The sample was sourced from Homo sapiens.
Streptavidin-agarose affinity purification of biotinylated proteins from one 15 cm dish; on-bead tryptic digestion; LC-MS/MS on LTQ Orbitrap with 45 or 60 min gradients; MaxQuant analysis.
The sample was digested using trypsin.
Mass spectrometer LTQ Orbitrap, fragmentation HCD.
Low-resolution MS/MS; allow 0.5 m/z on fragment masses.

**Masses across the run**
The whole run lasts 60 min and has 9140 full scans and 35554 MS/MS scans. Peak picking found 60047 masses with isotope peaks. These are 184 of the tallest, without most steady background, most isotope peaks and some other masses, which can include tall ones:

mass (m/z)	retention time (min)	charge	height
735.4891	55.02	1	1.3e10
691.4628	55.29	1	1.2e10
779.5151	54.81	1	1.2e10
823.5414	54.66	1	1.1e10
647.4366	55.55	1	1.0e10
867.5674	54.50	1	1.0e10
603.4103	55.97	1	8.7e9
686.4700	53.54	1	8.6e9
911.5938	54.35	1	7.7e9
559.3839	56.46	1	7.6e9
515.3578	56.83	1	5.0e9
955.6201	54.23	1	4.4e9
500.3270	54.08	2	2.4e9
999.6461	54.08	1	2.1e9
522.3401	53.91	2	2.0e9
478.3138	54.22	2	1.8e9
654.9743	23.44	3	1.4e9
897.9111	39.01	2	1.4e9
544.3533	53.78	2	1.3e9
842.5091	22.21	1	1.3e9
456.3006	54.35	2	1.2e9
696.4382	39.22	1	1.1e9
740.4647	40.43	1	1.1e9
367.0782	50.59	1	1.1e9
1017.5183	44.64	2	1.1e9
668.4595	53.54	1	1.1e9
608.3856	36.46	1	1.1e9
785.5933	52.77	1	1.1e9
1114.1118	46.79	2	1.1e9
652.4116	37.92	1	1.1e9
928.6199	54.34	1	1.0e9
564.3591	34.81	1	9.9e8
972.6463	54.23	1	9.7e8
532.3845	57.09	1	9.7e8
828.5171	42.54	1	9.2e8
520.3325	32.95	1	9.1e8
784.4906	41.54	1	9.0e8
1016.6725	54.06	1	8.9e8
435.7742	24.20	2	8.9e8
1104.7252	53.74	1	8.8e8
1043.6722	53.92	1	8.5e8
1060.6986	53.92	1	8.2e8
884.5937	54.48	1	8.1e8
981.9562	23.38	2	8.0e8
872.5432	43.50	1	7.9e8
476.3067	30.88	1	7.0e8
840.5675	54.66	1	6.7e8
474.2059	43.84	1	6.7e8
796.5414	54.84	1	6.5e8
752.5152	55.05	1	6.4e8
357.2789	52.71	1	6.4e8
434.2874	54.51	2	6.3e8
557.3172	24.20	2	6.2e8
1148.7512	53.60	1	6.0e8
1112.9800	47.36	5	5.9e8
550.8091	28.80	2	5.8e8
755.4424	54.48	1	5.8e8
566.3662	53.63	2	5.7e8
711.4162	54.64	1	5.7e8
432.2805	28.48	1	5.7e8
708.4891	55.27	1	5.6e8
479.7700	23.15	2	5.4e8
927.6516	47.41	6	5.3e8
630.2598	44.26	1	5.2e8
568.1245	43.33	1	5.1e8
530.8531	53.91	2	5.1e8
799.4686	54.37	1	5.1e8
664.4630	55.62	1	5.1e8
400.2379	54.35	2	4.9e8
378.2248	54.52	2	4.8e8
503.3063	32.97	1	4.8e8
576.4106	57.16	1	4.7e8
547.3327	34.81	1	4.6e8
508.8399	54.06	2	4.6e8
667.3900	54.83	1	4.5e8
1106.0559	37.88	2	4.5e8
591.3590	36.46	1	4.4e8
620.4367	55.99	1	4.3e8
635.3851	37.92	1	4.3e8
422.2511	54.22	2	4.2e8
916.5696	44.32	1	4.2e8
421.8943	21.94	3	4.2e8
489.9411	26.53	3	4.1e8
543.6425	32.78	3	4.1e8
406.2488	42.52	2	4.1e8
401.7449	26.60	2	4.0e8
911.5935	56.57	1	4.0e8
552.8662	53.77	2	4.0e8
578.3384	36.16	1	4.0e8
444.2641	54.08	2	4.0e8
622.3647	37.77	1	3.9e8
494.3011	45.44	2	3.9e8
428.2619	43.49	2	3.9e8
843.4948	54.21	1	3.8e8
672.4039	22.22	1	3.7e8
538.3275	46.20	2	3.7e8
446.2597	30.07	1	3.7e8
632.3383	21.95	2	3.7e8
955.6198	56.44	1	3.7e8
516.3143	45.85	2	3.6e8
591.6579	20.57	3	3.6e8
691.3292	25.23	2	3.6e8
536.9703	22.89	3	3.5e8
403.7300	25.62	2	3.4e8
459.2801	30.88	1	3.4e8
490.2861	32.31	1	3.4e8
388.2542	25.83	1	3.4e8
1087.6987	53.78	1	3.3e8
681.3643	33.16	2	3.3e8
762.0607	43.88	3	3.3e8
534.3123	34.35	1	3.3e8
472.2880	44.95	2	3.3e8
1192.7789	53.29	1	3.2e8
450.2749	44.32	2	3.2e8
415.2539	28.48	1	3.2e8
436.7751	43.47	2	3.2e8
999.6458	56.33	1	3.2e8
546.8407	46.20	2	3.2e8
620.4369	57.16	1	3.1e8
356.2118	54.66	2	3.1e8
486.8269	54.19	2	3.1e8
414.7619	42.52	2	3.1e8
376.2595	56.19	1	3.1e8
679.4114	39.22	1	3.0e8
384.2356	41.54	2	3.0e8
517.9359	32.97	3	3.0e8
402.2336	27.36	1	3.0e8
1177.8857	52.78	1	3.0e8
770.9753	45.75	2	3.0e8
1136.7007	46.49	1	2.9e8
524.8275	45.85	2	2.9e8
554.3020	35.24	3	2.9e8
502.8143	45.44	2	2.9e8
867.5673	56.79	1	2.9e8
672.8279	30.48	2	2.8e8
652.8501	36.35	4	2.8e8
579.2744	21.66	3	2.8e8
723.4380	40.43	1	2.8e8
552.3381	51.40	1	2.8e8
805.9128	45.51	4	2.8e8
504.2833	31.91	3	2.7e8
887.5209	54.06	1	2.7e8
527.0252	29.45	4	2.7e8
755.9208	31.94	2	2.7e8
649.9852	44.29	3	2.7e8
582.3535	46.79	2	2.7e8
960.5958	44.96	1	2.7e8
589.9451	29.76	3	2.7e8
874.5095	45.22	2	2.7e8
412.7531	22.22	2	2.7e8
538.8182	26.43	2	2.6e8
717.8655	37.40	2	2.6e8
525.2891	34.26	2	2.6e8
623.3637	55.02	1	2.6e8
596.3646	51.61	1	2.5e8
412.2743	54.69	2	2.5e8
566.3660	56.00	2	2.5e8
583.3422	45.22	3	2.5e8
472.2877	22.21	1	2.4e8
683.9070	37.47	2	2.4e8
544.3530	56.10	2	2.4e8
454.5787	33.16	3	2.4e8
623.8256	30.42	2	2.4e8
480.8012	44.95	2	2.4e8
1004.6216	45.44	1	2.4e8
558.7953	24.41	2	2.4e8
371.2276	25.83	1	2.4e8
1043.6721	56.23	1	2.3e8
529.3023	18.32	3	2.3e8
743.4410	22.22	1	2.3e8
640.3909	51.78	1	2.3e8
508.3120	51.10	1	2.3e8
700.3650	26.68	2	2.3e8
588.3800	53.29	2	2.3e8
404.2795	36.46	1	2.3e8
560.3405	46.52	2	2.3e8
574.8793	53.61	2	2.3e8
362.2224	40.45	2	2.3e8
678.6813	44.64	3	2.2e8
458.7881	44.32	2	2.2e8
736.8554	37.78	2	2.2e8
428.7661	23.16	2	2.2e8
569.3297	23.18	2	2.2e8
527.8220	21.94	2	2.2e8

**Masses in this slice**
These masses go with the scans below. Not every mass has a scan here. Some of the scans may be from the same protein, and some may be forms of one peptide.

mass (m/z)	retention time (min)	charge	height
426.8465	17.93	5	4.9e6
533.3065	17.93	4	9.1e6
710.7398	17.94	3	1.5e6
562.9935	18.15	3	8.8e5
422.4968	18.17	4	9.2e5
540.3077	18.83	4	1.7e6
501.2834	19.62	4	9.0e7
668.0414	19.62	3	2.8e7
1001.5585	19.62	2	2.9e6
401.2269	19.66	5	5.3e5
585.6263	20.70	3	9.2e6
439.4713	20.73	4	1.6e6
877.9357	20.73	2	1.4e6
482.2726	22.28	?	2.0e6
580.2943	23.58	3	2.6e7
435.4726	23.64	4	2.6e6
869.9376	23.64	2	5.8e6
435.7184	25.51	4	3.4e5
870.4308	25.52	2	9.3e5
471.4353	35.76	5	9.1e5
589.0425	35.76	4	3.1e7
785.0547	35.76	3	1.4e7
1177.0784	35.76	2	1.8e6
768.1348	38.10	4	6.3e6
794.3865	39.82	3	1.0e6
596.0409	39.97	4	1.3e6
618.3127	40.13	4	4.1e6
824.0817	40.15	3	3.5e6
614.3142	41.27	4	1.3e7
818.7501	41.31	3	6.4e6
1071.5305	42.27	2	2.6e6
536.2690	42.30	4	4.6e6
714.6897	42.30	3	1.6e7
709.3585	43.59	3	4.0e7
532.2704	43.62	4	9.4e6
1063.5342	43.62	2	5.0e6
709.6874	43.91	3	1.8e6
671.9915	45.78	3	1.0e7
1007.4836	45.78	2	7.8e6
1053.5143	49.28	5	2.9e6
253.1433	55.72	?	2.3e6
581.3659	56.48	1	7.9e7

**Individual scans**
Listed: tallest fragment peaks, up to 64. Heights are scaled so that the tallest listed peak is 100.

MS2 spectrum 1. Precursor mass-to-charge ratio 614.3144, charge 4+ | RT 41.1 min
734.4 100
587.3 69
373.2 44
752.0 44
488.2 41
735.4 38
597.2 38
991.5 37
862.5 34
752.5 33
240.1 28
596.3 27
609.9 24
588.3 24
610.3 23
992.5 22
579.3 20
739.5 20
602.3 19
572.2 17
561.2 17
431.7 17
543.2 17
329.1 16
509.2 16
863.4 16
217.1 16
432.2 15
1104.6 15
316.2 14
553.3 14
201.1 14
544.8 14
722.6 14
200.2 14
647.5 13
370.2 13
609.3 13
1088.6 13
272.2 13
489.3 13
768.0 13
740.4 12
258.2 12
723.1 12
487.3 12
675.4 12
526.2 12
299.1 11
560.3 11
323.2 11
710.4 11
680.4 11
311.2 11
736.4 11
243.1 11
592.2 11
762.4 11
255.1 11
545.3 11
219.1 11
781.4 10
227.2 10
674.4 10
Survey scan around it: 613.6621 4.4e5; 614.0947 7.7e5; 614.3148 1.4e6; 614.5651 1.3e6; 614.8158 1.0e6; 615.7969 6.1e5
Fragment matches: 272.2 is y2 +PR; 373.2 is y3 +T; 488.2 is y4 +D; 587.3 is y5 +V; 734.4 is y6 +F; 862.5 is y7 +K; 431.7 is y7^2+; 991.5 is y8 +E; 1104.6 is y9 +I; 609.3 is y10^2+ +L; 710.4 is y12^2+ +AM; 768.0 is y13^2+ +D; 752.0 is y19^3+; 201.1 is b2 +EA; 329.1 is b3 +K; 255.1 is y2-NH3; 674.4 is b6-NH3; 489.3 is y4 iso1; 588.3 is y5 iso1; 735.4 is y6 iso1; 863.4 is y7 iso1; 992.5 is y8 iso1
Proposed peptides:
- EAKKSFNDDAMLIEKFVDTPR - confident

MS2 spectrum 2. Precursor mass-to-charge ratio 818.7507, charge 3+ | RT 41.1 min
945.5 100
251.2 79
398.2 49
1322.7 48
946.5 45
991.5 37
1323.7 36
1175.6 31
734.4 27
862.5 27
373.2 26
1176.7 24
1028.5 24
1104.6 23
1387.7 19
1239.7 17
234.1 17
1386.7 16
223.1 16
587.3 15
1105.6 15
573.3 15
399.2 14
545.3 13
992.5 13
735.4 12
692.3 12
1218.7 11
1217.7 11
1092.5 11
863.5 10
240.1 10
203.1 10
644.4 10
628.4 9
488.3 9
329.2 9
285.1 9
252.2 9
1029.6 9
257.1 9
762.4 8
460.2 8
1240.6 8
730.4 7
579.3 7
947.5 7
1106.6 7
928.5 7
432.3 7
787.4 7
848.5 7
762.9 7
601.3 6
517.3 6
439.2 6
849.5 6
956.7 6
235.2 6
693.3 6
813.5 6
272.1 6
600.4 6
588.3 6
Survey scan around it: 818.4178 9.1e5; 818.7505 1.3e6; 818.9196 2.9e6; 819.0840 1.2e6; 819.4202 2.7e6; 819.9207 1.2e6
The same neutral mass as scan 1, at another charge and at about the same time. The peaks in common include scan 1's y2, y3, y4, y5, y6, y7, y8 and y9.
Fragment matches: 272.1 is y2 +PR; 373.2 is y3 +T; 488.3 is y4 +D; 587.3 is y5 +V; 734.4 is y6 +F; 862.5 is y7 +K; 991.5 is y8 +E; 1104.6 is y9 +I; 1217.7 is y10 +L; 329.2 is b3 +EAK; 1106.6 is b10; 1092.5 is b19^2+; 600.4 is y10-H2O^2+; 439.2 is b4-H2O; 787.4 is b7-H2O; 588.3 is y5 iso1; 735.4 is y6 iso1; 863.5 is y7 iso1; 992.5 is y8 iso1; 1105.6 is y9 iso1
Proposed peptides:
- EAKKSFNDDAMLIEKFVDTPR - confident

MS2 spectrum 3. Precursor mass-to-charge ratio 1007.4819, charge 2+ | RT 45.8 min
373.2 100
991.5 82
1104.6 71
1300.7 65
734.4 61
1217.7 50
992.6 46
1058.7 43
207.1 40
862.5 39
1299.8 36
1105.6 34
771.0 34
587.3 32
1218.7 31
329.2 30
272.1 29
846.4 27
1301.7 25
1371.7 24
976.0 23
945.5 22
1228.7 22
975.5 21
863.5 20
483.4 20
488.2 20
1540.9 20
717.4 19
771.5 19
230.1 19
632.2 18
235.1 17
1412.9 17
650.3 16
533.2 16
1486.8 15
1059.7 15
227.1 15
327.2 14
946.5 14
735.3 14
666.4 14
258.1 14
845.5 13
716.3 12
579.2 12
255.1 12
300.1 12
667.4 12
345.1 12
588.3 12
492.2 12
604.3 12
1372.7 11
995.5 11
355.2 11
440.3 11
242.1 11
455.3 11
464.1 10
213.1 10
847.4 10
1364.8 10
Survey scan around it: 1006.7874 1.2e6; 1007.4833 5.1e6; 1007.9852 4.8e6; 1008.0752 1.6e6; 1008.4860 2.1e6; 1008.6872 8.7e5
Compared with scan 1, this peptide measures about 440.28 Da lighter. Shared peaks include that scan's y2, y3, y4, y5, y6, y7, y8 and y9.
Fragment matches: 272.1 is y2 +PR; 373.2 is y3 +T; 488.2 is y4 +D; 587.3 is y5 +V; 734.4 is y6 +F; 862.5 is y7 +K; 991.5 is y8 +E; 1104.6 is y9 +I; 1217.7 is y10 +L; 1364.8 is y11 +M[Oxidation]; 235.1 is b2 +SF; 464.1 is b4 +ND; 579.2 is b5 +D; 650.3 is b6 +A; 255.1 is y2-NH3; 355.2 is y3-H2O; 716.3 is y6-H2O; 717.4 is y6-NH3; 845.5 is y7-NH3; 632.2 is b6-H2O; 207.1 is a2; 588.3 is y5 iso1; 735.3 is y6 iso1; 863.5 is y7 iso1; 992.6 is y8 iso1; 1105.6 is y9 iso1; 1218.7 is y10 iso1
Proposed peptides:
- SFNDDAM[Oxidation]LIEKFVDTPR - confident

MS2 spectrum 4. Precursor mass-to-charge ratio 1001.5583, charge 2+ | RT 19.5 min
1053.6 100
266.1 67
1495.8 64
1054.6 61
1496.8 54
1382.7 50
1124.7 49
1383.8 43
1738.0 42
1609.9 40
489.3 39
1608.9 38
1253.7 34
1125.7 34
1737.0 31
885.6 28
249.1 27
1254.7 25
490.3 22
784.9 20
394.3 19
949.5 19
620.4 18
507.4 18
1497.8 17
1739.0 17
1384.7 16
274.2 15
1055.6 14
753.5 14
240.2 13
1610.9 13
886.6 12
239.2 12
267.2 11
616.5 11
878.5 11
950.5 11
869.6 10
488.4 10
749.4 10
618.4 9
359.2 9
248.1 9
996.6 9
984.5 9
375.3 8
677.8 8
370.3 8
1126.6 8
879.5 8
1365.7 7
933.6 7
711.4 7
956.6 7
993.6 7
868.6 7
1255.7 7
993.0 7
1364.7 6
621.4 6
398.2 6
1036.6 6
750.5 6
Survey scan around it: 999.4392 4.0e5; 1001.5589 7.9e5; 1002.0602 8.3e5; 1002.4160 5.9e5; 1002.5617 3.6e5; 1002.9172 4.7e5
Fragment matches: 274.2 is y2 +VR; 618.4 is y5 +KSE; 885.6 is y8 +PGI; 956.6 is y9 +A; 1053.6 is y10 +P; 1124.7 is y11 +A; 1253.7 is y12 +E; 1382.7 is y13 +E; 1495.8 is y14 +I; 1608.9 is y15 +I; 1737.0 is y16 +K; 266.1 is b2 +HQ; 394.3 is b3 +K; 507.4 is b4 +I; 620.4 is b5 +I; 749.4 is b6 +E; 878.5 is b7 +E; 949.5 is b8 +A; 868.6 is y8-NH3; 1036.6 is y10-NH3; 1364.7 is y13-H2O; 1365.7 is y13-NH3; 248.1 is b2-H2O; 249.1 is b2-NH3; 489.3 is b4-H2O; 490.3 is y4 or b4-NH3; 621.4 is b5 iso1; 750.5 is b6 iso1; 879.5 is b7 iso1; 886.6 is y8 iso1; 950.5 is b8 iso1; 1054.6 is y10 iso1; 1125.7 is y11 iso1; 1383.8 is y13 iso1; 1496.8 is y14 iso1; 1609.9 is y15 iso1; 1738.0 is y16 iso1
Proposed peptides:
- HQKIIEEAPAPGIKSEVR - confident

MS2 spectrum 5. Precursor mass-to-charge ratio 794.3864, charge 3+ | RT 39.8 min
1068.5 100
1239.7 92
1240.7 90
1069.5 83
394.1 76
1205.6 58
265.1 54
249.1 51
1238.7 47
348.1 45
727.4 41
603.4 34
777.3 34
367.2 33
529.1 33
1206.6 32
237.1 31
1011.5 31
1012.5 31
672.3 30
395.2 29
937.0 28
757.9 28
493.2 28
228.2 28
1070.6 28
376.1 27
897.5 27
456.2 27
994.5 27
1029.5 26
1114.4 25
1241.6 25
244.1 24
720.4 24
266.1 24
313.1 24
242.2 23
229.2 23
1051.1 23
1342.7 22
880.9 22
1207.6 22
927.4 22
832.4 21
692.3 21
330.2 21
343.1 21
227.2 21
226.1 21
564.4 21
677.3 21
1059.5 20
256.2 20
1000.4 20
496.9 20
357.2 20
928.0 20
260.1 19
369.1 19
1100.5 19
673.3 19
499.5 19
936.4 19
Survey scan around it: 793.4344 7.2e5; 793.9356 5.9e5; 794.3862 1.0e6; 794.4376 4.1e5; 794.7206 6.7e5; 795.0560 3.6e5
Fragment matches: 226.1 is y3^2+ +FER; 564.4 is y4 +L; 727.4 is y5 +Y; 897.5 is y7 +AV; 1011.5 is y8 +N; 1068.5 is y9 +G; 1205.6 is y10 +H; 603.4 is y10^2+; 1342.7 is y11 +H; 672.3 is y11^2+; 757.9 is y13^2+ +GD; 880.9 is y15^2+ +VF; 265.1 is b2 +[Formyl]-HV; 394.1 is b3 +E; 493.2 is b4 +V; 376.1 is b3-H2O; 237.1 is a2; 677.3 is b12-NH3^2+ or b12-H2O^2+; 720.4 is b6 or y12-H2O^2+; 994.5 is y17^2+ or y8-NH3; 395.2 is b3 iso1; 1069.5 is y9 iso1; 1206.6 is y10 iso1
Proposed peptides:
- [Formyl]-HVEVQVFGDHHGNAVYLFER - leaning

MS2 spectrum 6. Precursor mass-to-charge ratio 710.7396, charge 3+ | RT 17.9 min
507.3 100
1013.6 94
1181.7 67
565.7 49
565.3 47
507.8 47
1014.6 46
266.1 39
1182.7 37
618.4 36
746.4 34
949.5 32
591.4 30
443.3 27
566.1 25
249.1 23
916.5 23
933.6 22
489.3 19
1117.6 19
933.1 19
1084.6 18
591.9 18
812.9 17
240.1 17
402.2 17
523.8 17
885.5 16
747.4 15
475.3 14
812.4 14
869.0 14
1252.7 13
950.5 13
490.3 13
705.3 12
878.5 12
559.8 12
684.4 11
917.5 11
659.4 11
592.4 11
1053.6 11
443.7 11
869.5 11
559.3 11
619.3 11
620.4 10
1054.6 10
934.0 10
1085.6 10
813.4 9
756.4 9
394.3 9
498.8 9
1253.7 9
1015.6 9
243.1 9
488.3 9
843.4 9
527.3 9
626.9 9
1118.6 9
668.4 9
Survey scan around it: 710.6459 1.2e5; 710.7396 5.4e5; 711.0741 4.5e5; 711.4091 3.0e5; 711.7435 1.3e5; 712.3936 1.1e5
Against scan 4, this peptide measures about 128.09 Da heavier. Shared peaks include scan 4's b2, b3, b7 and b8. Shifted by that mass: that scan's y2 to 402.2 (y3 here), y5 to 746.4 (y6 here), y8 to 1013.6 (y9 here), y9 to 1084.6 (y10 here), y10 to 1181.7 (y11 here).
Fragment matches: 402.2 is y3 +VRK; 618.4 is y5 +SE; 746.4 is y6 +K; 916.5 is y8 +GI; 1013.6 is y9 +P; 507.8 is y9^2+; 1084.6 is y10 +A; 1181.7 is y11 +P; 591.4 is y11^2+; 1252.7 is y12 +A; 626.9 is y12^2+; 812.4 is y15^2+ +IEE; 869.0 is y16^2+ +I; 933.1 is y17^2+ +K; 266.1 is b2 +HQ; 394.3 is b3 +K; 878.5 is b7; 949.5 is b8 +A; 475.3 is b8^2+; 523.8 is b9^2+ +P; 1117.6 is b10 +A; 559.3 is b10^2+; 249.1 is b2-NH3; 489.3 is b4-H2O; 619.3 is y5 iso1; 747.4 is y6 iso1; 917.5 is y8 iso1; 950.5 is b8 iso1; 1014.6 is y9 iso1; 1085.6 is y10 iso1; 1118.6 is b10 iso1; 1182.7 is y11 iso1; 1253.7 is y12 iso1
Proposed peptides:
- HQKIIEEAPAPGIKSEVRK - confident

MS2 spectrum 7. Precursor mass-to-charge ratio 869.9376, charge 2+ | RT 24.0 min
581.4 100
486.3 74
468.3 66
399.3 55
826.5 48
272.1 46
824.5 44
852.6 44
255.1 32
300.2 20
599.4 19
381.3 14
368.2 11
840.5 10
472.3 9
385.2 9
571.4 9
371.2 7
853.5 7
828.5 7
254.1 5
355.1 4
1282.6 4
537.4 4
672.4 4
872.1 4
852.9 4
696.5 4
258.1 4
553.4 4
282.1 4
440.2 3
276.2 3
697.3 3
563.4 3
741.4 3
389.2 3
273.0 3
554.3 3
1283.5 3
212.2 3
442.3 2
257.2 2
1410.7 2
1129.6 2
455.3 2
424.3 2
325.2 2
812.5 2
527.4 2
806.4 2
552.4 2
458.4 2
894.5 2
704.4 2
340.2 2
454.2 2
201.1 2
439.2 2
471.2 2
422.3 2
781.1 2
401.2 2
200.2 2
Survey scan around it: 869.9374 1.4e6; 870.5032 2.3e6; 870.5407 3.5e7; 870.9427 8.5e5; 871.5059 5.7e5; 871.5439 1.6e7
Against scan 1, this peptide measures about 715.37 Da lighter. The peaks in common include scan 1's b2. Shifted by that mass: that scan's y8 to 276.2 (y2 here), y9 to 389.2 (y3 here).
Fragment matches: 276.2 is y2 +EK; 389.2 is y3 +I; 704.4 is y6 +AML; 1282.6 is y11; 1410.7 is y12 +K; 201.1 is b2 +EA; 258.1 is y2-H2O; 371.2 is y3-H2O; 439.2 is b4-H2O; 440.2 is b4-NH3; 527.4 is b5-NH3; 1283.5 is y11 iso1
Proposed peptides:
- EAKKSFNDDAMLIEK - fairly confident

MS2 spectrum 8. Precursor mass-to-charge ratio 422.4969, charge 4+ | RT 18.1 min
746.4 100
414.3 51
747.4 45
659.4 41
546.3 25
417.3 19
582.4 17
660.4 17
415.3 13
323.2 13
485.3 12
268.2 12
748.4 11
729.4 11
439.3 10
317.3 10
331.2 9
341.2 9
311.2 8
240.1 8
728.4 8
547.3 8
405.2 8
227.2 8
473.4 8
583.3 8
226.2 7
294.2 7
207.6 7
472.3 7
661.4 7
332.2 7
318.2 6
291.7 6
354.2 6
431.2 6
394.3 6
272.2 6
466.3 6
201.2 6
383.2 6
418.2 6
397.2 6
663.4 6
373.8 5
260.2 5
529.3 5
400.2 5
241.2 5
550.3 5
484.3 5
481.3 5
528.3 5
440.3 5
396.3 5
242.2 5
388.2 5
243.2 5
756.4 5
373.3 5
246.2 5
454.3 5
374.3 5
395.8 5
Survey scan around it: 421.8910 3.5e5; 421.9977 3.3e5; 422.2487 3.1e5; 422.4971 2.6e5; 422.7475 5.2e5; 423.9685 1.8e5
Fragment matches: 260.2 is y2 +IK; 317.3 is y3 +G; 414.3 is y4 +P; 485.3 is y5 +A; 582.4 is y6 +P; 294.2 is b2 +RH; 550.3 is b4 +QK; 663.4 is b5 +I; 394.3 is a3; 415.3 is y4 iso1; 583.3 is y6 iso1
Proposed peptides:
- RHQKIIEEAPAPGIK - confident

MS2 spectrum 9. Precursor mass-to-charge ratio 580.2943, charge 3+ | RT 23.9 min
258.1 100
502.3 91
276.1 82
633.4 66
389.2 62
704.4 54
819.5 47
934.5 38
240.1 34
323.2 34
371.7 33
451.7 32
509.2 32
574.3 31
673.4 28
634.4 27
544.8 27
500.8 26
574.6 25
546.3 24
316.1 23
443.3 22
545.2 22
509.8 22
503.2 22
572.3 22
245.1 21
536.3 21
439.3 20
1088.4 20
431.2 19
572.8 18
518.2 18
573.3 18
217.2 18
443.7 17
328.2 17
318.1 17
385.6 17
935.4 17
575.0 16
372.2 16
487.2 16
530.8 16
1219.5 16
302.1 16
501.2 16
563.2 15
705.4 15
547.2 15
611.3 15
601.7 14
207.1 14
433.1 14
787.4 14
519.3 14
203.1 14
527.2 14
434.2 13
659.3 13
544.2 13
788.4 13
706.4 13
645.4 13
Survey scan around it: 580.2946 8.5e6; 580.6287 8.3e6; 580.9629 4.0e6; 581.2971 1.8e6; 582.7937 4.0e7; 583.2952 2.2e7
The same neutral mass as scan 7, in a different charge state and at about the same time. The peaks in common include that scan's y2, y3 and y6.
Fragment matches: 276.1 is y2 +EK; 389.2 is y3 +I; 502.3 is y4 +L; 633.4 is y5 +M; 704.4 is y6 +A; 819.5 is y7 +D; 934.5 is y8 +D; 518.2 is b9^2+; 258.1 is y2-H2O; 372.2 is y3-NH3; 439.3 is b4-H2O; 673.4 is b6-H2O; 787.4 is b7-H2O; 451.7 is b8-H2O^2+; 509.2 is b9-H2O^2+; 544.8 is b10-H2O^2+; 1219.5 is b11-H2O; 574.3 is prec-H2O^3+; 503.2 is y4 iso1; 634.4 is y5 iso1; 705.4 is y6 iso1; 935.4 is y8 iso1
Proposed peptides:
- EAKKSFNDDAMLIEK - confident

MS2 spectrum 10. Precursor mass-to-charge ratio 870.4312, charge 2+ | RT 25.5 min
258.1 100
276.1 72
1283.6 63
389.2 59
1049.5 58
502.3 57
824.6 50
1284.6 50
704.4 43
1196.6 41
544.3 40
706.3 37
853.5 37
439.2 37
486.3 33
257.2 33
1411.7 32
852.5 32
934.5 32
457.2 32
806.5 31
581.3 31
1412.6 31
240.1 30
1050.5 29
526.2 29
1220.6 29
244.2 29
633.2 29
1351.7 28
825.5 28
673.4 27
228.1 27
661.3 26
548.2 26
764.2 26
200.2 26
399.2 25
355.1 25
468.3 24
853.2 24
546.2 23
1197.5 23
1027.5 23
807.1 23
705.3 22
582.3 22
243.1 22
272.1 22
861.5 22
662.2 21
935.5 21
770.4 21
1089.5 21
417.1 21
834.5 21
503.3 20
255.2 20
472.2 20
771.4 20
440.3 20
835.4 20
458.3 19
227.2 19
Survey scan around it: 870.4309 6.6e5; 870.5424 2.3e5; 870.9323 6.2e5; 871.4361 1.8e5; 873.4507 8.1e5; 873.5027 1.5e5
Against scan 9, the neutral mass is about 0.99 Da heavier. Recurring here: scan 9's y2, y3, y4, y6 and y8.
Fragment matches: 276.1 is y2 +EK; 389.2 is y3 +I; 502.3 is y4 +L; 704.4 is y6 +AM; 934.5 is y8 +DD; 1049.5 is y9 +N[Deamidated]; 1196.6 is y10 +F; 1283.6 is y11 +S; 1411.7 is y12 +K; 706.3 is y12^2+; 770.4 is y13^2+ +K; 457.2 is b4; 544.3 is b5 +S; 806.5 is b7 +FN[Deamidated]; 1351.7 is b12; 258.1 is y2-H2O; 439.2 is b4-H2O; 526.2 is b5-H2O; 673.4 is b6-H2O; 1089.5 is b10-H2O; 1220.6 is b11-H2O; 633.2 is y5 or y11-H2O^2+; 861.5 is prec-H2O^2+; 503.3 is y4 iso1; 705.3 is y6 iso1; 935.5 is y8 iso1; 1050.5 is y9 iso1; 1197.5 is y10 iso1; 1284.6 is y11 iso1; 1412.6 is y12 iso1
Proposed peptides:
- EAKKSFN[Deamidated]DDAMLIEK - confident

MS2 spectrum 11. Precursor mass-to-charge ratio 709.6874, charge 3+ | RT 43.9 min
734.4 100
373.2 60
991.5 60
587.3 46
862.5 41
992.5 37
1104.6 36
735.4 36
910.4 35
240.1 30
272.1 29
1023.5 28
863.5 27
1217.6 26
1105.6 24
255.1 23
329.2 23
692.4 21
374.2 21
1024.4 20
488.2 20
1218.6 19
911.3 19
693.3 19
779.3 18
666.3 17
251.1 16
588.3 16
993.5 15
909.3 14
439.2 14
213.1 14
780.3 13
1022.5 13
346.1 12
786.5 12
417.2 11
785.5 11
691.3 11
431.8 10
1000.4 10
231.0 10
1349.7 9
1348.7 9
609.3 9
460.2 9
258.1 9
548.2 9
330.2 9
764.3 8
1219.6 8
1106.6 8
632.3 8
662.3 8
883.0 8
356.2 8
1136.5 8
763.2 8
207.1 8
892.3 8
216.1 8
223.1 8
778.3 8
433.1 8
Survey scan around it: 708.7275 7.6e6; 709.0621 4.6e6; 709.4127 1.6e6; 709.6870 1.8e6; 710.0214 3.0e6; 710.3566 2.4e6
Against scan 1, the neutral mass is about 327.19 Da lighter. The peaks in common include scan 1's y4, y5, y6, y7, y7^2+, y8, y9 and y10^2+.
Fragment matches: 272.1 is y2 +PR; 373.2 is y3 +T; 488.2 is y4 +D; 587.3 is y5 +V; 734.4 is y6 +F; 862.5 is y7 +K; 431.8 is y7^2+; 991.5 is y8 +E; 1104.6 is y9 +I; 1217.6 is y10 +L; 609.3 is y10^2+; 1348.7 is y11 +M; 883.0 is y15^2+; 1000.4 is y17^2+ +SF; 216.1 is b2 +KS; 779.3 is b7; 910.4 is b8 +M; 1023.5 is b9 +L; 1136.5 is b10 +I; 255.1 is y2-NH3; 356.2 is y3-NH3; 346.1 is b3-NH3; 460.2 is b4-H2O; 691.3 is b6-NH3; 892.3 is b8-H2O; 374.2 is y3 iso1; 588.3 is y5 iso1; 735.4 is y6 iso1; 863.5 is y7 iso1; 911.3 is b8 iso1; 992.5 is y8 iso1; 1024.4 is b9 iso1; 1105.6 is y9 iso1; 1218.6 is y10 iso1; 1349.7 is y11 iso1
Proposed peptides:
- KSFN[Deamidated]DDAMLIEKFVDTPR - fairly confident

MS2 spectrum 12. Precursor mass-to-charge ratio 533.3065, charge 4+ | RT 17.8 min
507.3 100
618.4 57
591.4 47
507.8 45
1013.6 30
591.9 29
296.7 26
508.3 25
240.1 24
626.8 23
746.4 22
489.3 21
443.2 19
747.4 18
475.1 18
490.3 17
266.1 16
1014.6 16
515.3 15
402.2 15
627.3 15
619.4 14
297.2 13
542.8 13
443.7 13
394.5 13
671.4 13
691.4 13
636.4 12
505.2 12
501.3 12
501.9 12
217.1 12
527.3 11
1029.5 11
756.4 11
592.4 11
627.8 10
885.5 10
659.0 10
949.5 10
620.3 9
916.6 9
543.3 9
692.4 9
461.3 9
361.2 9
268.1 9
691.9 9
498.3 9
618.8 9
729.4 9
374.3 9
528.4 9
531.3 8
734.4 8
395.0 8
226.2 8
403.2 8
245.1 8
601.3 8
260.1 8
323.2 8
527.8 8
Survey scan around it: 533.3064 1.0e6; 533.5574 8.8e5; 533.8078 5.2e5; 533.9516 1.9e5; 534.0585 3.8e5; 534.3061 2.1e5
Same neutral mass as scan 6, at another charge and at about the same time. Shared peaks include that scan's b8, y3, y5, y6, y8, y9, y11^2+ and y12^2+.
Fragment matches: 402.2 is y3 +VRK; 531.3 is y4 +E; 618.4 is y5 +S; 746.4 is y6 +K; 916.6 is y8 +GI; 1013.6 is y9 +P; 542.8 is y10^2+ +A; 591.4 is y11^2+ +P; 626.8 is y12^2+ +A; 691.4 is y13^2+ +E; 266.1 is b2 +HQ; 949.5 is b8; 636.4 is b12^2+; 601.3 is y5-NH3; 729.4 is y6-NH3; 489.3 is b4-H2O; 245.1 is b4-H2O^2+; 507.3 is b4 or y9^2+; 1014.6 is y9 iso1
Proposed peptides:
- HQKIIEEAPAPGIKSEVRK - confident

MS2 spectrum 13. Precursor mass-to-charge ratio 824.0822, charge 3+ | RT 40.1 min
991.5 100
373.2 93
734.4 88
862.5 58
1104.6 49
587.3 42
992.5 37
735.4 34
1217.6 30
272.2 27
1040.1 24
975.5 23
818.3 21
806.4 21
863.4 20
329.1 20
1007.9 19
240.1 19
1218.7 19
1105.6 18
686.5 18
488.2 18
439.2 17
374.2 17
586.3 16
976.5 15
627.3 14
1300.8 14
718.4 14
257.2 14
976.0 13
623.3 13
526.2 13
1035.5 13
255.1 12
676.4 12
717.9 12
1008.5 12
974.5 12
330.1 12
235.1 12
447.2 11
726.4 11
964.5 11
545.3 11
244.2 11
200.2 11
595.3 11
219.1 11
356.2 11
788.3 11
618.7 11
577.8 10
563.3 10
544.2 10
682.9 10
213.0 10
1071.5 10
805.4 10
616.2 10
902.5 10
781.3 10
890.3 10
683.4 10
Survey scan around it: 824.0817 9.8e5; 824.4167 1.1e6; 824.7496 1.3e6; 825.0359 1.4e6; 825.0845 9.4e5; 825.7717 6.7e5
Relative to scan 2, this peptide measures about 15.99 Da heavier. The peaks in common include that scan's y3, y4, y5, y6, y7, y8, y9 and y10.
Fragment matches: 272.2 is y2 +PR; 373.2 is y3 +T; 488.2 is y4 +D; 587.3 is y5 +V; 734.4 is y6 +F; 862.5 is y7 +K; 991.5 is y8 +E; 1104.6 is y9 +I; 1217.6 is y10 +L; 682.9 is y11^2+ +M[Oxidation]; 718.4 is y12^2+ +A; 1007.9 is y17^2+; 1071.5 is y18^2+ +K; 781.3 is y20^3+ +AK; 329.1 is b3 +EAK; 544.2 is b5 +KS; 805.4 is b7 +FN; 1035.5 is b9 +DD; 627.3 is b11^2+ +AM[Oxidation]; 356.2 is y3-NH3; 974.5 is y8-NH3; 439.2 is b4-H2O; 902.5 is b8-H2O; 818.3 is prec-H2O^3+; 374.2 is y3 iso1; 735.4 is y6 iso1; 863.4 is y7 iso1; 992.5 is y8 iso1; 1105.6 is y9 iso1; 1218.7 is y10 iso1
Proposed peptides:
- EAKKSFNDDAM[Oxidation]LIEKFVDTPR - confident

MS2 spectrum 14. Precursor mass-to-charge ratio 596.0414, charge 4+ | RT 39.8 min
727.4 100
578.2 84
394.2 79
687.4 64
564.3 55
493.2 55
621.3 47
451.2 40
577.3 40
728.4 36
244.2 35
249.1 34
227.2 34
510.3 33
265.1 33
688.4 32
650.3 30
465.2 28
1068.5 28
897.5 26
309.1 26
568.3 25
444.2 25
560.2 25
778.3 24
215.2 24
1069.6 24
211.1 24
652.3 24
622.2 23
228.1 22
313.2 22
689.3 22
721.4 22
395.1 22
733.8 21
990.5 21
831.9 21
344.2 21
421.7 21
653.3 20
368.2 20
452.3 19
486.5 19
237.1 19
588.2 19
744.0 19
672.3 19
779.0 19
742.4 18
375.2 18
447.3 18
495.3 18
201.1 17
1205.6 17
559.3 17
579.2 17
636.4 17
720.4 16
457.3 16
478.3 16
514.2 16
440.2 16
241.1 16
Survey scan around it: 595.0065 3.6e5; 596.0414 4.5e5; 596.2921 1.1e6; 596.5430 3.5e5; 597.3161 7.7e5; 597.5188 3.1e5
Fragment matches: 451.2 is y3 +FER; 564.3 is y4 +L; 727.4 is y5 +Y; 897.5 is y7 +AV; 1068.5 is y9 +GN; 1205.6 is y10 +H; 672.3 is y11^2+ +H; 265.1 is b2 +[Formyl]-HV; 394.2 is b3 +E; 493.2 is b4 +V; 621.3 is b5 +Q; 720.4 is b6 +V; 778.3 is b14^2+; 237.1 is a2; 465.2 is a4; 395.1 is b3 iso1; 622.2 is b5 iso1; 728.4 is y5 iso1; 1069.6 is y9 iso1
Proposed peptides:
- [Formyl]-HVEVQVFGDHHGNAVYLFER - leaning

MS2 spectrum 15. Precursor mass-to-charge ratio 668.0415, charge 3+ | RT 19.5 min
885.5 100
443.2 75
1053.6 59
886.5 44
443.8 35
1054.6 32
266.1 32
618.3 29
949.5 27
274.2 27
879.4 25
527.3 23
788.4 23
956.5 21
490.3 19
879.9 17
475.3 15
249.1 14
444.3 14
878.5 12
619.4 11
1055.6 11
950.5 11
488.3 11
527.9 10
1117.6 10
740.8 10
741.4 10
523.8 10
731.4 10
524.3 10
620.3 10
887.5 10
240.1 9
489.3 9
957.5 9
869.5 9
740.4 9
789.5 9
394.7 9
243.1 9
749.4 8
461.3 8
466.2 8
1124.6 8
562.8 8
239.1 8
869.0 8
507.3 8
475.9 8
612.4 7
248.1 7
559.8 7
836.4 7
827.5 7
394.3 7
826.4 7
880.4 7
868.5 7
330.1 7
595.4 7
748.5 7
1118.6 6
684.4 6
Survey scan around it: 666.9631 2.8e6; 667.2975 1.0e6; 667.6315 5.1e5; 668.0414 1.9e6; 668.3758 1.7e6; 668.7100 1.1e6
The same neutral mass as scan 4, at another charge and at about the same time. Shared peaks include scan 4's b7, b8, y2, y5, y8, y9, y10 and y11.
Fragment matches: 274.2 is y2 +VR; 490.3 is y4 +SE; 618.3 is y5 +K; 788.4 is y7 +GI; 394.7 is y7^2+; 885.5 is y8 +P; 443.2 is y8^2+; 956.5 is y9 +A; 1053.6 is y10 +P; 527.3 is y10^2+; 1124.6 is y11 +A; 562.8 is y11^2+; 869.5 is y16^2+; 266.1 is b2 +HQ; 394.3 is b3 +K; 507.3 is b4 +I; 749.4 is b6 +IE; 878.5 is b7 +E; 949.5 is b8 +A; 475.3 is b8^2+; 523.8 is b9^2+ +P; 1117.6 is b10 +A; 868.5 is y8-NH3; 248.1 is b2-H2O; 249.1 is b2-NH3; 731.4 is y6 or b6-H2O; 619.4 is y5 iso1; 789.5 is y7 iso1; 886.5 is y8 iso1; 950.5 is b8 iso1; 957.5 is y9 iso1; 1054.6 is y10 iso1; 1118.6 is b10 iso1
Proposed peptides:
- HQKIIEEAPAPGIKSEVR - confident

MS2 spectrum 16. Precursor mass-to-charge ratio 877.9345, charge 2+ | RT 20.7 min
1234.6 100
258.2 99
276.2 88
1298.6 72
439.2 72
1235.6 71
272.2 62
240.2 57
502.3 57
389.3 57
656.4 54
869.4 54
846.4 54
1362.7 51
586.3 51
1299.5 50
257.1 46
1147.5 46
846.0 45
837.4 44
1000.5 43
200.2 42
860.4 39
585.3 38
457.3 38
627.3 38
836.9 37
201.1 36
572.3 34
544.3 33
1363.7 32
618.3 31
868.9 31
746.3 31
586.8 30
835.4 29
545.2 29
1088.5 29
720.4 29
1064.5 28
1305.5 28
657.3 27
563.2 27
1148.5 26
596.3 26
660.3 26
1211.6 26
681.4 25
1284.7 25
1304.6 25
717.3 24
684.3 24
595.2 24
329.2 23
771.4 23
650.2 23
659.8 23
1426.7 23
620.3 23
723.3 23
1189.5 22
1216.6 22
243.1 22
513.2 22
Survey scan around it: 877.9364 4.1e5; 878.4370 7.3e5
Compared with scan 9, the neutral mass is about 15.99 Da heavier. The peaks in common include that scan's y2, y3 and y4. Moved by the same mass: scan 9's y6 to 720.4, y7 to 835.4.
Fragment matches: 276.2 is y2 +EK; 389.3 is y3 +I; 502.3 is y4 +L; 720.4 is y6 +AM[Oxidation]; 835.4 is y7 +D; 1064.5 is y9 +ND; 1211.6 is y10 +F; 1298.6 is y11 +S; 1426.7 is y12 +K; 329.2 is b3 +EAK; 457.3 is b4 +K; 544.3 is b5 +S; 627.3 is b11^2+; 439.2 is b4-H2O; 1088.5 is b10-H2O; 868.9 is prec-H2O^2+; 1299.5 is y11 iso1
Proposed peptides:
- EAKKSFNDDAM[Oxidation]LIEK - confident

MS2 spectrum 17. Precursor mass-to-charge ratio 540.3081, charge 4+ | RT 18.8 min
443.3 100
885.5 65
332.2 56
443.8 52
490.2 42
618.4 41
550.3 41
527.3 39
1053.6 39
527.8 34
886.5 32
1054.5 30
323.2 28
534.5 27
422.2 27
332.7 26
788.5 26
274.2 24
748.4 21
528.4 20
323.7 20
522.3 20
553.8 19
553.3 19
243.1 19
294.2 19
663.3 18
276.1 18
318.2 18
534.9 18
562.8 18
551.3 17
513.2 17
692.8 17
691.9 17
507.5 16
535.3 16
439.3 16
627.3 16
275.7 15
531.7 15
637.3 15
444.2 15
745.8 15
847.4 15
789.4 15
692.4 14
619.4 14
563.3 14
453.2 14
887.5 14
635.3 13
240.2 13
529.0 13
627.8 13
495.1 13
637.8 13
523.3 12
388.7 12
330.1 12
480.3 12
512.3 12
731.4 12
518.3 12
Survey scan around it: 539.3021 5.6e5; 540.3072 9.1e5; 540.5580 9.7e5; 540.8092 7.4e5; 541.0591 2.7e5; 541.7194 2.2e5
Against scan 15, the neutral mass is about 156.10 Da heavier. Shared peaks include scan 15's y4, y5, y7, y8, y8^2+, y10, y10^2+ and y11^2+. Shifted by that mass, divided by the ion's charge: scan 15's b2 to 422.2 (b3 here), b3 to 550.3 (b4 here), b4 to 663.3 (b5 here), b8^2+ to 553.3 (b9^2+ here).
Fragment matches: 274.2 is y2 +VR; 490.2 is y4 +SE; 618.4 is y5 +K; 731.4 is y6 +I; 788.5 is y7 +G; 885.5 is y8 +P; 443.3 is y8^2+; 1053.6 is y10 +PA; 527.3 is y10^2+; 562.8 is y11^2+ +A; 627.3 is y12^2+ +E; 691.9 is y13^2+ +E; 748.4 is y14^2+ +I; 294.2 is b2 +RH; 422.2 is b3 +Q; 550.3 is b4 +K; 275.7 is b4^2+; 663.3 is b5 +I; 332.2 is b5^2+; 388.7 is b6^2+ +I; 453.2 is b7^2+ +E; 553.3 is b9^2+ +EA; 637.3 is b11^2+ +PA; 276.1 is b2-H2O; 551.3 is b4 iso1; 619.4 is y5 iso1; 789.4 is y7 iso1; 886.5 is y8 iso1; 1054.5 is y10 iso1
Proposed peptides:
- RHQKIIEEAPAPGIKSEVR - confident

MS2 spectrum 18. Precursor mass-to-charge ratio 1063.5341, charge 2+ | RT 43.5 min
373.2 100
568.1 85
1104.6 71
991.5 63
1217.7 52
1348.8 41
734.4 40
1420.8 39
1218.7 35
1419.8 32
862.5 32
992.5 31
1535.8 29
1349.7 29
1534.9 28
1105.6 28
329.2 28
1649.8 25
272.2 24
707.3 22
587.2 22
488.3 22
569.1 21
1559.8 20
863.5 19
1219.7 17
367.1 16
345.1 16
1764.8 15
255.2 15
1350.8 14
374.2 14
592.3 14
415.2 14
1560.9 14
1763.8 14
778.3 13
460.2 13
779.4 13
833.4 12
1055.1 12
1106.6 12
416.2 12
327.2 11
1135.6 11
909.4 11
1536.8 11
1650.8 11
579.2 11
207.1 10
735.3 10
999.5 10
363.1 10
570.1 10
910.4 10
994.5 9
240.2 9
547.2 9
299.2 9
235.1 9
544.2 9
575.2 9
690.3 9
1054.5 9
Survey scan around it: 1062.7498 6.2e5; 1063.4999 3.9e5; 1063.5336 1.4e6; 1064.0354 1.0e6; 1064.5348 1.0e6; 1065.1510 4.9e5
Compared with scan 11, the neutral mass is about 0.99 Da lighter. Recurring here: scan 11's y4, y5, y6, y7, y8, y9, y10 and y11.
Fragment matches: 272.2 is y2 +PR; 373.2 is y3 +T; 488.3 is y4 +D; 587.2 is y5 +V; 734.4 is y6 +F; 862.5 is y7 +K; 991.5 is y8 +E; 1104.6 is y9 +I; 1217.7 is y10 +L; 1348.8 is y11 +M; 1419.8 is y12 +A; 1534.9 is y13 +D; 1649.8 is y14 +D; 1763.8 is y15 +N; 999.5 is y17^2+ +SF; 363.1 is b3 +KSF; 592.3 is b5 +ND; 707.3 is b6 +D; 778.3 is b7 +A; 909.4 is b8 +M; 1135.6 is b10 +LI; 255.2 is y2-NH3; 345.1 is b3-H2O; 460.2 is b4-NH3; 575.2 is b5-NH3; 690.3 is b6-NH3; 994.5 is a9; 1054.5 is prec-H2O^2+; 374.2 is y3 iso1; 735.3 is y6 iso1; 863.5 is y7 iso1; 992.5 is y8 iso1; 1105.6 is y9 iso1; 1218.7 is y10 iso1; 1349.7 is y11 iso1; 1535.8 is y13 iso1; 1650.8 is y14 iso1; 1764.8 is y15 iso1
Proposed peptides:
- KSFNDDAMLIEKFVDTPR - confident

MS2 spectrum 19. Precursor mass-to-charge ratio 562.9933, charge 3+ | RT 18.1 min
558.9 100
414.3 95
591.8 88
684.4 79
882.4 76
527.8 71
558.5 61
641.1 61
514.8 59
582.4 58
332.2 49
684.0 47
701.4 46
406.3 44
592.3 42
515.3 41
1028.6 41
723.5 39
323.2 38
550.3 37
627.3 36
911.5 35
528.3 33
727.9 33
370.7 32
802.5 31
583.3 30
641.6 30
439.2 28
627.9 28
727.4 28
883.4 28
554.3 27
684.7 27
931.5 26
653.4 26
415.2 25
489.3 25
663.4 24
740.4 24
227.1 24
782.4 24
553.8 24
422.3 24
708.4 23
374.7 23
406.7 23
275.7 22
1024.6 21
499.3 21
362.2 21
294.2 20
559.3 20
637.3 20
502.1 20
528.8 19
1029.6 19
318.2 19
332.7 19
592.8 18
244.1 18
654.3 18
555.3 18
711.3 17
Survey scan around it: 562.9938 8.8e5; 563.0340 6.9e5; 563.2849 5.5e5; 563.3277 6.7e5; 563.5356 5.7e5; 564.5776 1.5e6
The same neutral mass as scan 8, in a different charge state and at about the same time. The peaks in common include scan 8's b2, b4, b5, y4 and y6.
Fragment matches: 414.3 is y4; 582.4 is y6 +PA; 653.4 is y7 +A; 782.4 is y8 +E; 911.5 is y9 +E; 1024.6 is y10 +I; 294.2 is b2 +RH; 422.3 is b3 +Q; 550.3 is b4 +K; 275.7 is b4^2+; 663.4 is b5 +I; 332.2 is b5^2+; 553.8 is b9^2+; 637.3 is b11^2+ +PA; 415.2 is y4 iso1
Proposed peptides:
- RHQKIIEEAPAPGIK - confident

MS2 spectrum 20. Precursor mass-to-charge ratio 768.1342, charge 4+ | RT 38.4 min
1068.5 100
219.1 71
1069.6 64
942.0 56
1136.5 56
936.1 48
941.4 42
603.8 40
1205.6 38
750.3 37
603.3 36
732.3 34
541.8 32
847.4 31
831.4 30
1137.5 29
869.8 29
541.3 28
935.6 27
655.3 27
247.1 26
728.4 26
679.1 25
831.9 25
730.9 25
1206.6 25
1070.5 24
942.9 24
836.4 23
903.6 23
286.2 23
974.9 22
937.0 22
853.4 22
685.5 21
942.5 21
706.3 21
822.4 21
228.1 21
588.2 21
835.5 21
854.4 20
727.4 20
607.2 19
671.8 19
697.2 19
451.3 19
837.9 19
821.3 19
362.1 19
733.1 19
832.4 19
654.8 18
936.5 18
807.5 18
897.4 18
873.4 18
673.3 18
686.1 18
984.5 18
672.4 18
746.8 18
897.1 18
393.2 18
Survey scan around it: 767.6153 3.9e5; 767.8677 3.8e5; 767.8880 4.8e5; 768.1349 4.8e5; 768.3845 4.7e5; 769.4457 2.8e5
Fragment matches: 451.3 is y3 +FER; 727.4 is y5 +YL; 897.4 is y7 +AV; 1068.5 is y9 +GN; 1205.6 is y10 +H; 603.3 is y10^2+; 671.8 is y11^2+ +H; 831.4 is y14^2+ +FGD; 941.4 is y24^3+; 247.1 is b2 +FV; 362.1 is b3 +D; 853.4 is b7; 541.3 is b9^2+ +VE; 654.8 is b11^2+ +VQ; 286.2 is y2-H2O; 836.4 is b7-NH3; 219.1 is a2; 1069.6 is y9 iso1; 1206.6 is y10 iso1
Proposed peptides:
- FVDTPRHVEVQVFGDHHGNAVYLFER isolated at M+1 - confident

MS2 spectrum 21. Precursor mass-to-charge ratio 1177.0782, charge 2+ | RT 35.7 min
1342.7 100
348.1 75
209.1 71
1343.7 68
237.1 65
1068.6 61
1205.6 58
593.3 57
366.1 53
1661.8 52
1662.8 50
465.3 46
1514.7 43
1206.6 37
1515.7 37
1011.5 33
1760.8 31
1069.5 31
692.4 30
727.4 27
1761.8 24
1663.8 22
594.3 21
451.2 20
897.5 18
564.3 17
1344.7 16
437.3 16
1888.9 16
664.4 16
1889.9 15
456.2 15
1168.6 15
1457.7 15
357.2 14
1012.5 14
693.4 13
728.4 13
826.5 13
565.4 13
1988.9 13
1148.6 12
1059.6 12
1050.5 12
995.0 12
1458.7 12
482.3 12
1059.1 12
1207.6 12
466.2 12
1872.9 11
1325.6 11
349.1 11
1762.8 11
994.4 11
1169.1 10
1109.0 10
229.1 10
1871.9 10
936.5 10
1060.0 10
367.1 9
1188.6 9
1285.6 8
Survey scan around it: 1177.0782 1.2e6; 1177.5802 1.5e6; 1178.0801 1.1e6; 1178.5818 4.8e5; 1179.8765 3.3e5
Fragment matches: 451.2 is y3 +FER; 564.3 is y4 +L; 727.4 is y5 +Y; 826.5 is y6 +V; 897.5 is y7 +A; 1068.6 is y9 +GN; 1205.6 is y10 +H; 1342.7 is y11 +H; 1457.7 is y12 +D; 1514.7 is y13 +G; 1661.8 is y14 +F; 1760.8 is y15 +V; 1888.9 is y16 +Q; 995.0 is y17^2+ +V; 1059.1 is y18^2+ +E; 1109.0 is y19^2+ +V; 237.1 is b2 +HV; 366.1 is b3 +E; 465.3 is b4 +V; 593.3 is b5 +Q; 692.4 is b6 +V; 1148.6 is b10; 1285.6 is b11 +H; 1050.5 is y9-H2O; 1188.6 is y10-NH3; 1871.9 is y16-NH3; 348.1 is b3-H2O; 994.4 is b9-NH3; 209.1 is a2; 437.3 is a4; 664.4 is a6; 1011.5 is y8 or b9; 1325.6 is b12-NH3 or y11-NH3; 367.1 is b3 iso1; 466.2 is b4 iso1; 594.3 is b5 iso1; 693.4 is b6 iso1; 728.4 is y5 iso1; 1069.5 is y9 iso1; 1206.6 is y10 iso1; 1343.7 is y11 iso1; 1458.7 is y12 iso1; 1515.7 is y13 iso1; 1662.8 is y14 iso1; 1761.8 is y15 iso1; 1872.9 is y16-NH3 iso1; 1889.9 is y16 iso1
Proposed peptides:
- HVEVQVFGDHHGNAVYLFER - confident

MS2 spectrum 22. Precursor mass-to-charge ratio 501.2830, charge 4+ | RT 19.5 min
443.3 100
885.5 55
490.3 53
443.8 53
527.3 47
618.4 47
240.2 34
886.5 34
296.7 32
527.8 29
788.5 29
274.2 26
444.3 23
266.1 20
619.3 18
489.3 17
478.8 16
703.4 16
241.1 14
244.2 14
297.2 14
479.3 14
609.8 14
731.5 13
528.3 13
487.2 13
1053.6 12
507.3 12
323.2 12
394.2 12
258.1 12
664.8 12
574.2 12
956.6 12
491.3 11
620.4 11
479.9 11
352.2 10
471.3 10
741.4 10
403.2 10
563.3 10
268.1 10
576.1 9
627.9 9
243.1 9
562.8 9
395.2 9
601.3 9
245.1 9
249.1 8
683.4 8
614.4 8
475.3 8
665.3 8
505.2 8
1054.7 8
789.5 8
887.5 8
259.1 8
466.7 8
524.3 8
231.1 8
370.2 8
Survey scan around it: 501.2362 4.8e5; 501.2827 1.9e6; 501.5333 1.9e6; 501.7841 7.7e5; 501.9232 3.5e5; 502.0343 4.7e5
The same neutral mass as scan 15, at another charge and at about the same time. The peaks in common include that scan's y5, y7, y8, y8^2+, y9, y10, y10^2+ and y11^2+.
Fragment matches: 274.2 is y2 +VR; 403.2 is y3 +E; 490.3 is y4 +S; 618.4 is y5 +K; 731.5 is y6 +I; 788.5 is y7 +G; 885.5 is y8 +P; 443.3 is y8^2+; 956.6 is y9 +A; 478.8 is y9^2+; 1053.6 is y10 +P; 527.3 is y10^2+; 562.8 is y11^2+ +A; 266.1 is b2 +HQ; 394.2 is b3 +K; 507.3 is b4 +I; 475.3 is b8^2+; 601.3 is y5-NH3; 249.1 is b2-NH3; 489.3 is b4-H2O; 491.3 is y4 iso1; 619.3 is y5 iso1; 789.5 is y7 iso1; 886.5 is y8 iso1; 1054.7 is y10 iso1
Proposed peptides:
- HQKIIEEAPAPGIKSEVR - confident

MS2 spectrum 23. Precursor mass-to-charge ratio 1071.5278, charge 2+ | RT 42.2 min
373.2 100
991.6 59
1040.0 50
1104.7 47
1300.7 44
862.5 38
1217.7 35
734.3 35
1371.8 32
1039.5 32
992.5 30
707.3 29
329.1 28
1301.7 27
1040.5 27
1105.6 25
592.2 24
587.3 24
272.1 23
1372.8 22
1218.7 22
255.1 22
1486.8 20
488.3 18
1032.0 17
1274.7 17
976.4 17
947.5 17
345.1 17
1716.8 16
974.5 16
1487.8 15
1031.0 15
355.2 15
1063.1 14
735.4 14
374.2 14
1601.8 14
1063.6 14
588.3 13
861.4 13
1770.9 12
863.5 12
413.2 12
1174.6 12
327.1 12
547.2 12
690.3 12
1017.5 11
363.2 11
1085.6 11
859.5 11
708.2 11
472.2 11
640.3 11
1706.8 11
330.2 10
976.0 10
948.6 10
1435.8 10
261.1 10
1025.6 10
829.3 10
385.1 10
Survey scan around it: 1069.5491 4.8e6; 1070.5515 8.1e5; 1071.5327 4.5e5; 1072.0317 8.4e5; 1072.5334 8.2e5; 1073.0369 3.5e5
Compared with scan 18, the neutral mass is about 15.99 Da heavier. Shared peaks include scan 18's y3, y4, y5, y6, y7, y8, y9 and y10. Shifted by that mass: scan 18's y12 to 1435.8.
Fragment matches: 272.1 is y2 +PR; 373.2 is y3 +T; 488.3 is y4 +D; 587.3 is y5 +V; 734.3 is y6 +F; 862.5 is y7 +K; 991.6 is y8 +E; 1104.7 is y9 +I; 1217.7 is y10 +L; 1435.8 is y12 +AM[Oxidation]; 363.2 is b3 +KSF; 592.2 is b5 +ND; 707.3 is b6 +D; 255.1 is y2-NH3; 355.2 is y3-H2O; 974.5 is y8-NH3; 345.1 is b3-H2O; 690.3 is b6-NH3; 374.2 is y3 iso1; 708.2 is b6 iso1; 735.4 is y6 iso1; 863.5 is y7 iso1; 992.5 is y8 iso1; 1105.6 is y9 iso1; 1218.7 is y10 iso1
Proposed peptides:
- KSFNDDAM[Oxidation]LIEKFVDTPR - confident

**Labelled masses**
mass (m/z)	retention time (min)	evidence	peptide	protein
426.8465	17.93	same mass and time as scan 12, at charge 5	HQKIIEEAPAPGIKSEVRK	MCCC1
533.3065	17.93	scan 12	HQKIIEEAPAPGIKSEVRK	MCCC1
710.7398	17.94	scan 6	HQKIIEEAPAPGIKSEVRK	MCCC1
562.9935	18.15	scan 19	RHQKIIEEAPAPGIK	MCCC1
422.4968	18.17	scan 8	RHQKIIEEAPAPGIK	MCCC1
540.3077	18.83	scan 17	RHQKIIEEAPAPGIKSEVR	MCCC1
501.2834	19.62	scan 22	HQKIIEEAPAPGIKSEVR	MCCC1
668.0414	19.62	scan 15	HQKIIEEAPAPGIKSEVR	MCCC1
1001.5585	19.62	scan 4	HQKIIEEAPAPGIKSEVR	MCCC1
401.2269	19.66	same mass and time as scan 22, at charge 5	HQKIIEEAPAPGIKSEVR	MCCC1
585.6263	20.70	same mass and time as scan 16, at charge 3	EAKKSFNDDAM[Oxidation]LIEK	MCCC1
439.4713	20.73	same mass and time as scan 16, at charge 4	EAKKSFNDDAM[Oxidation]LIEK	MCCC1
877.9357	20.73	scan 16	EAKKSFNDDAM[Oxidation]LIEK	MCCC1
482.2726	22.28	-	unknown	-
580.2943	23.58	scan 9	EAKKSFNDDAMLIEK	MCCC1
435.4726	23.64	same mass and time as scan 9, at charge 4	EAKKSFNDDAMLIEK	MCCC1
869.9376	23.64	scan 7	EAKKSFNDDAMLIEK	MCCC1
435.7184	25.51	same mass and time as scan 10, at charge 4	EAKKSFN[Deamidated]DDAMLIEK	MCCC1
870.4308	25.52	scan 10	EAKKSFN[Deamidated]DDAMLIEK	MCCC1
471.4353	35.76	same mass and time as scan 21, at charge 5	HVEVQVFGDHHGNAVYLFER	MCCC1
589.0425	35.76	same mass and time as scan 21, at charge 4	HVEVQVFGDHHGNAVYLFER	MCCC1
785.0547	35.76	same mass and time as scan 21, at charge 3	HVEVQVFGDHHGNAVYLFER	MCCC1
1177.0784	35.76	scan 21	HVEVQVFGDHHGNAVYLFER	MCCC1
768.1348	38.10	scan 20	FVDTPRHVEVQVFGDHHGNAVYLFER isolated at M+1	MCCC1
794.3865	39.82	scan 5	[Formyl]-HVEVQVFGDHHGNAVYLFER (uncertain)	MCCC1, if the peptide is right
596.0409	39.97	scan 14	[Formyl]-HVEVQVFGDHHGNAVYLFER (uncertain)	MCCC1, if the peptide is right
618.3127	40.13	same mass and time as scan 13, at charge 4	EAKKSFNDDAM[Oxidation]LIEKFVDTPR	MCCC1
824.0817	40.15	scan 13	EAKKSFNDDAM[Oxidation]LIEKFVDTPR	MCCC1
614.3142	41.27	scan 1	EAKKSFNDDAMLIEKFVDTPR	MCCC1
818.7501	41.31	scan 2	EAKKSFNDDAMLIEKFVDTPR	MCCC1
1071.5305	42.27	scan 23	KSFNDDAM[Oxidation]LIEKFVDTPR	MCCC1
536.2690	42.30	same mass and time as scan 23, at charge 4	KSFNDDAM[Oxidation]LIEKFVDTPR	MCCC1
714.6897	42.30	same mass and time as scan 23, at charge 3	KSFNDDAM[Oxidation]LIEKFVDTPR	MCCC1
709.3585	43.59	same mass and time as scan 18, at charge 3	KSFNDDAMLIEKFVDTPR	MCCC1
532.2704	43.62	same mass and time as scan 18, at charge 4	KSFNDDAMLIEKFVDTPR	MCCC1
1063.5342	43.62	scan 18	KSFNDDAMLIEKFVDTPR	MCCC1
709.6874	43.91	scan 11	KSFN[Deamidated]DDAMLIEKFVDTPR	MCCC1
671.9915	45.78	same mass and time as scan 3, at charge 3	SFNDDAM[Oxidation]LIEKFVDTPR	MCCC1
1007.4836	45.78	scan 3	SFNDDAM[Oxidation]LIEKFVDTPR	MCCC1
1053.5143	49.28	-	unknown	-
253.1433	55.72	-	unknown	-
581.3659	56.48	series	likely a PEG-type polymer or detergent, in a series with steps of C2H4O	-

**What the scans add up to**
- Scans 1, 2, 3, 4, 6, 7, 8, 9, 10, 11, 12, 13, 15, 16, 17, 18, 19, 20, 21, 22 and 23: 10 peptides of Methylcrotonoyl-CoA carboxylase subunit alpha, mitochondrial (MCCC1, Q96RQ3). These scans cover residues 234-274 and 281-300 of its 725 residues. Scans 5 and 14 may belong here too.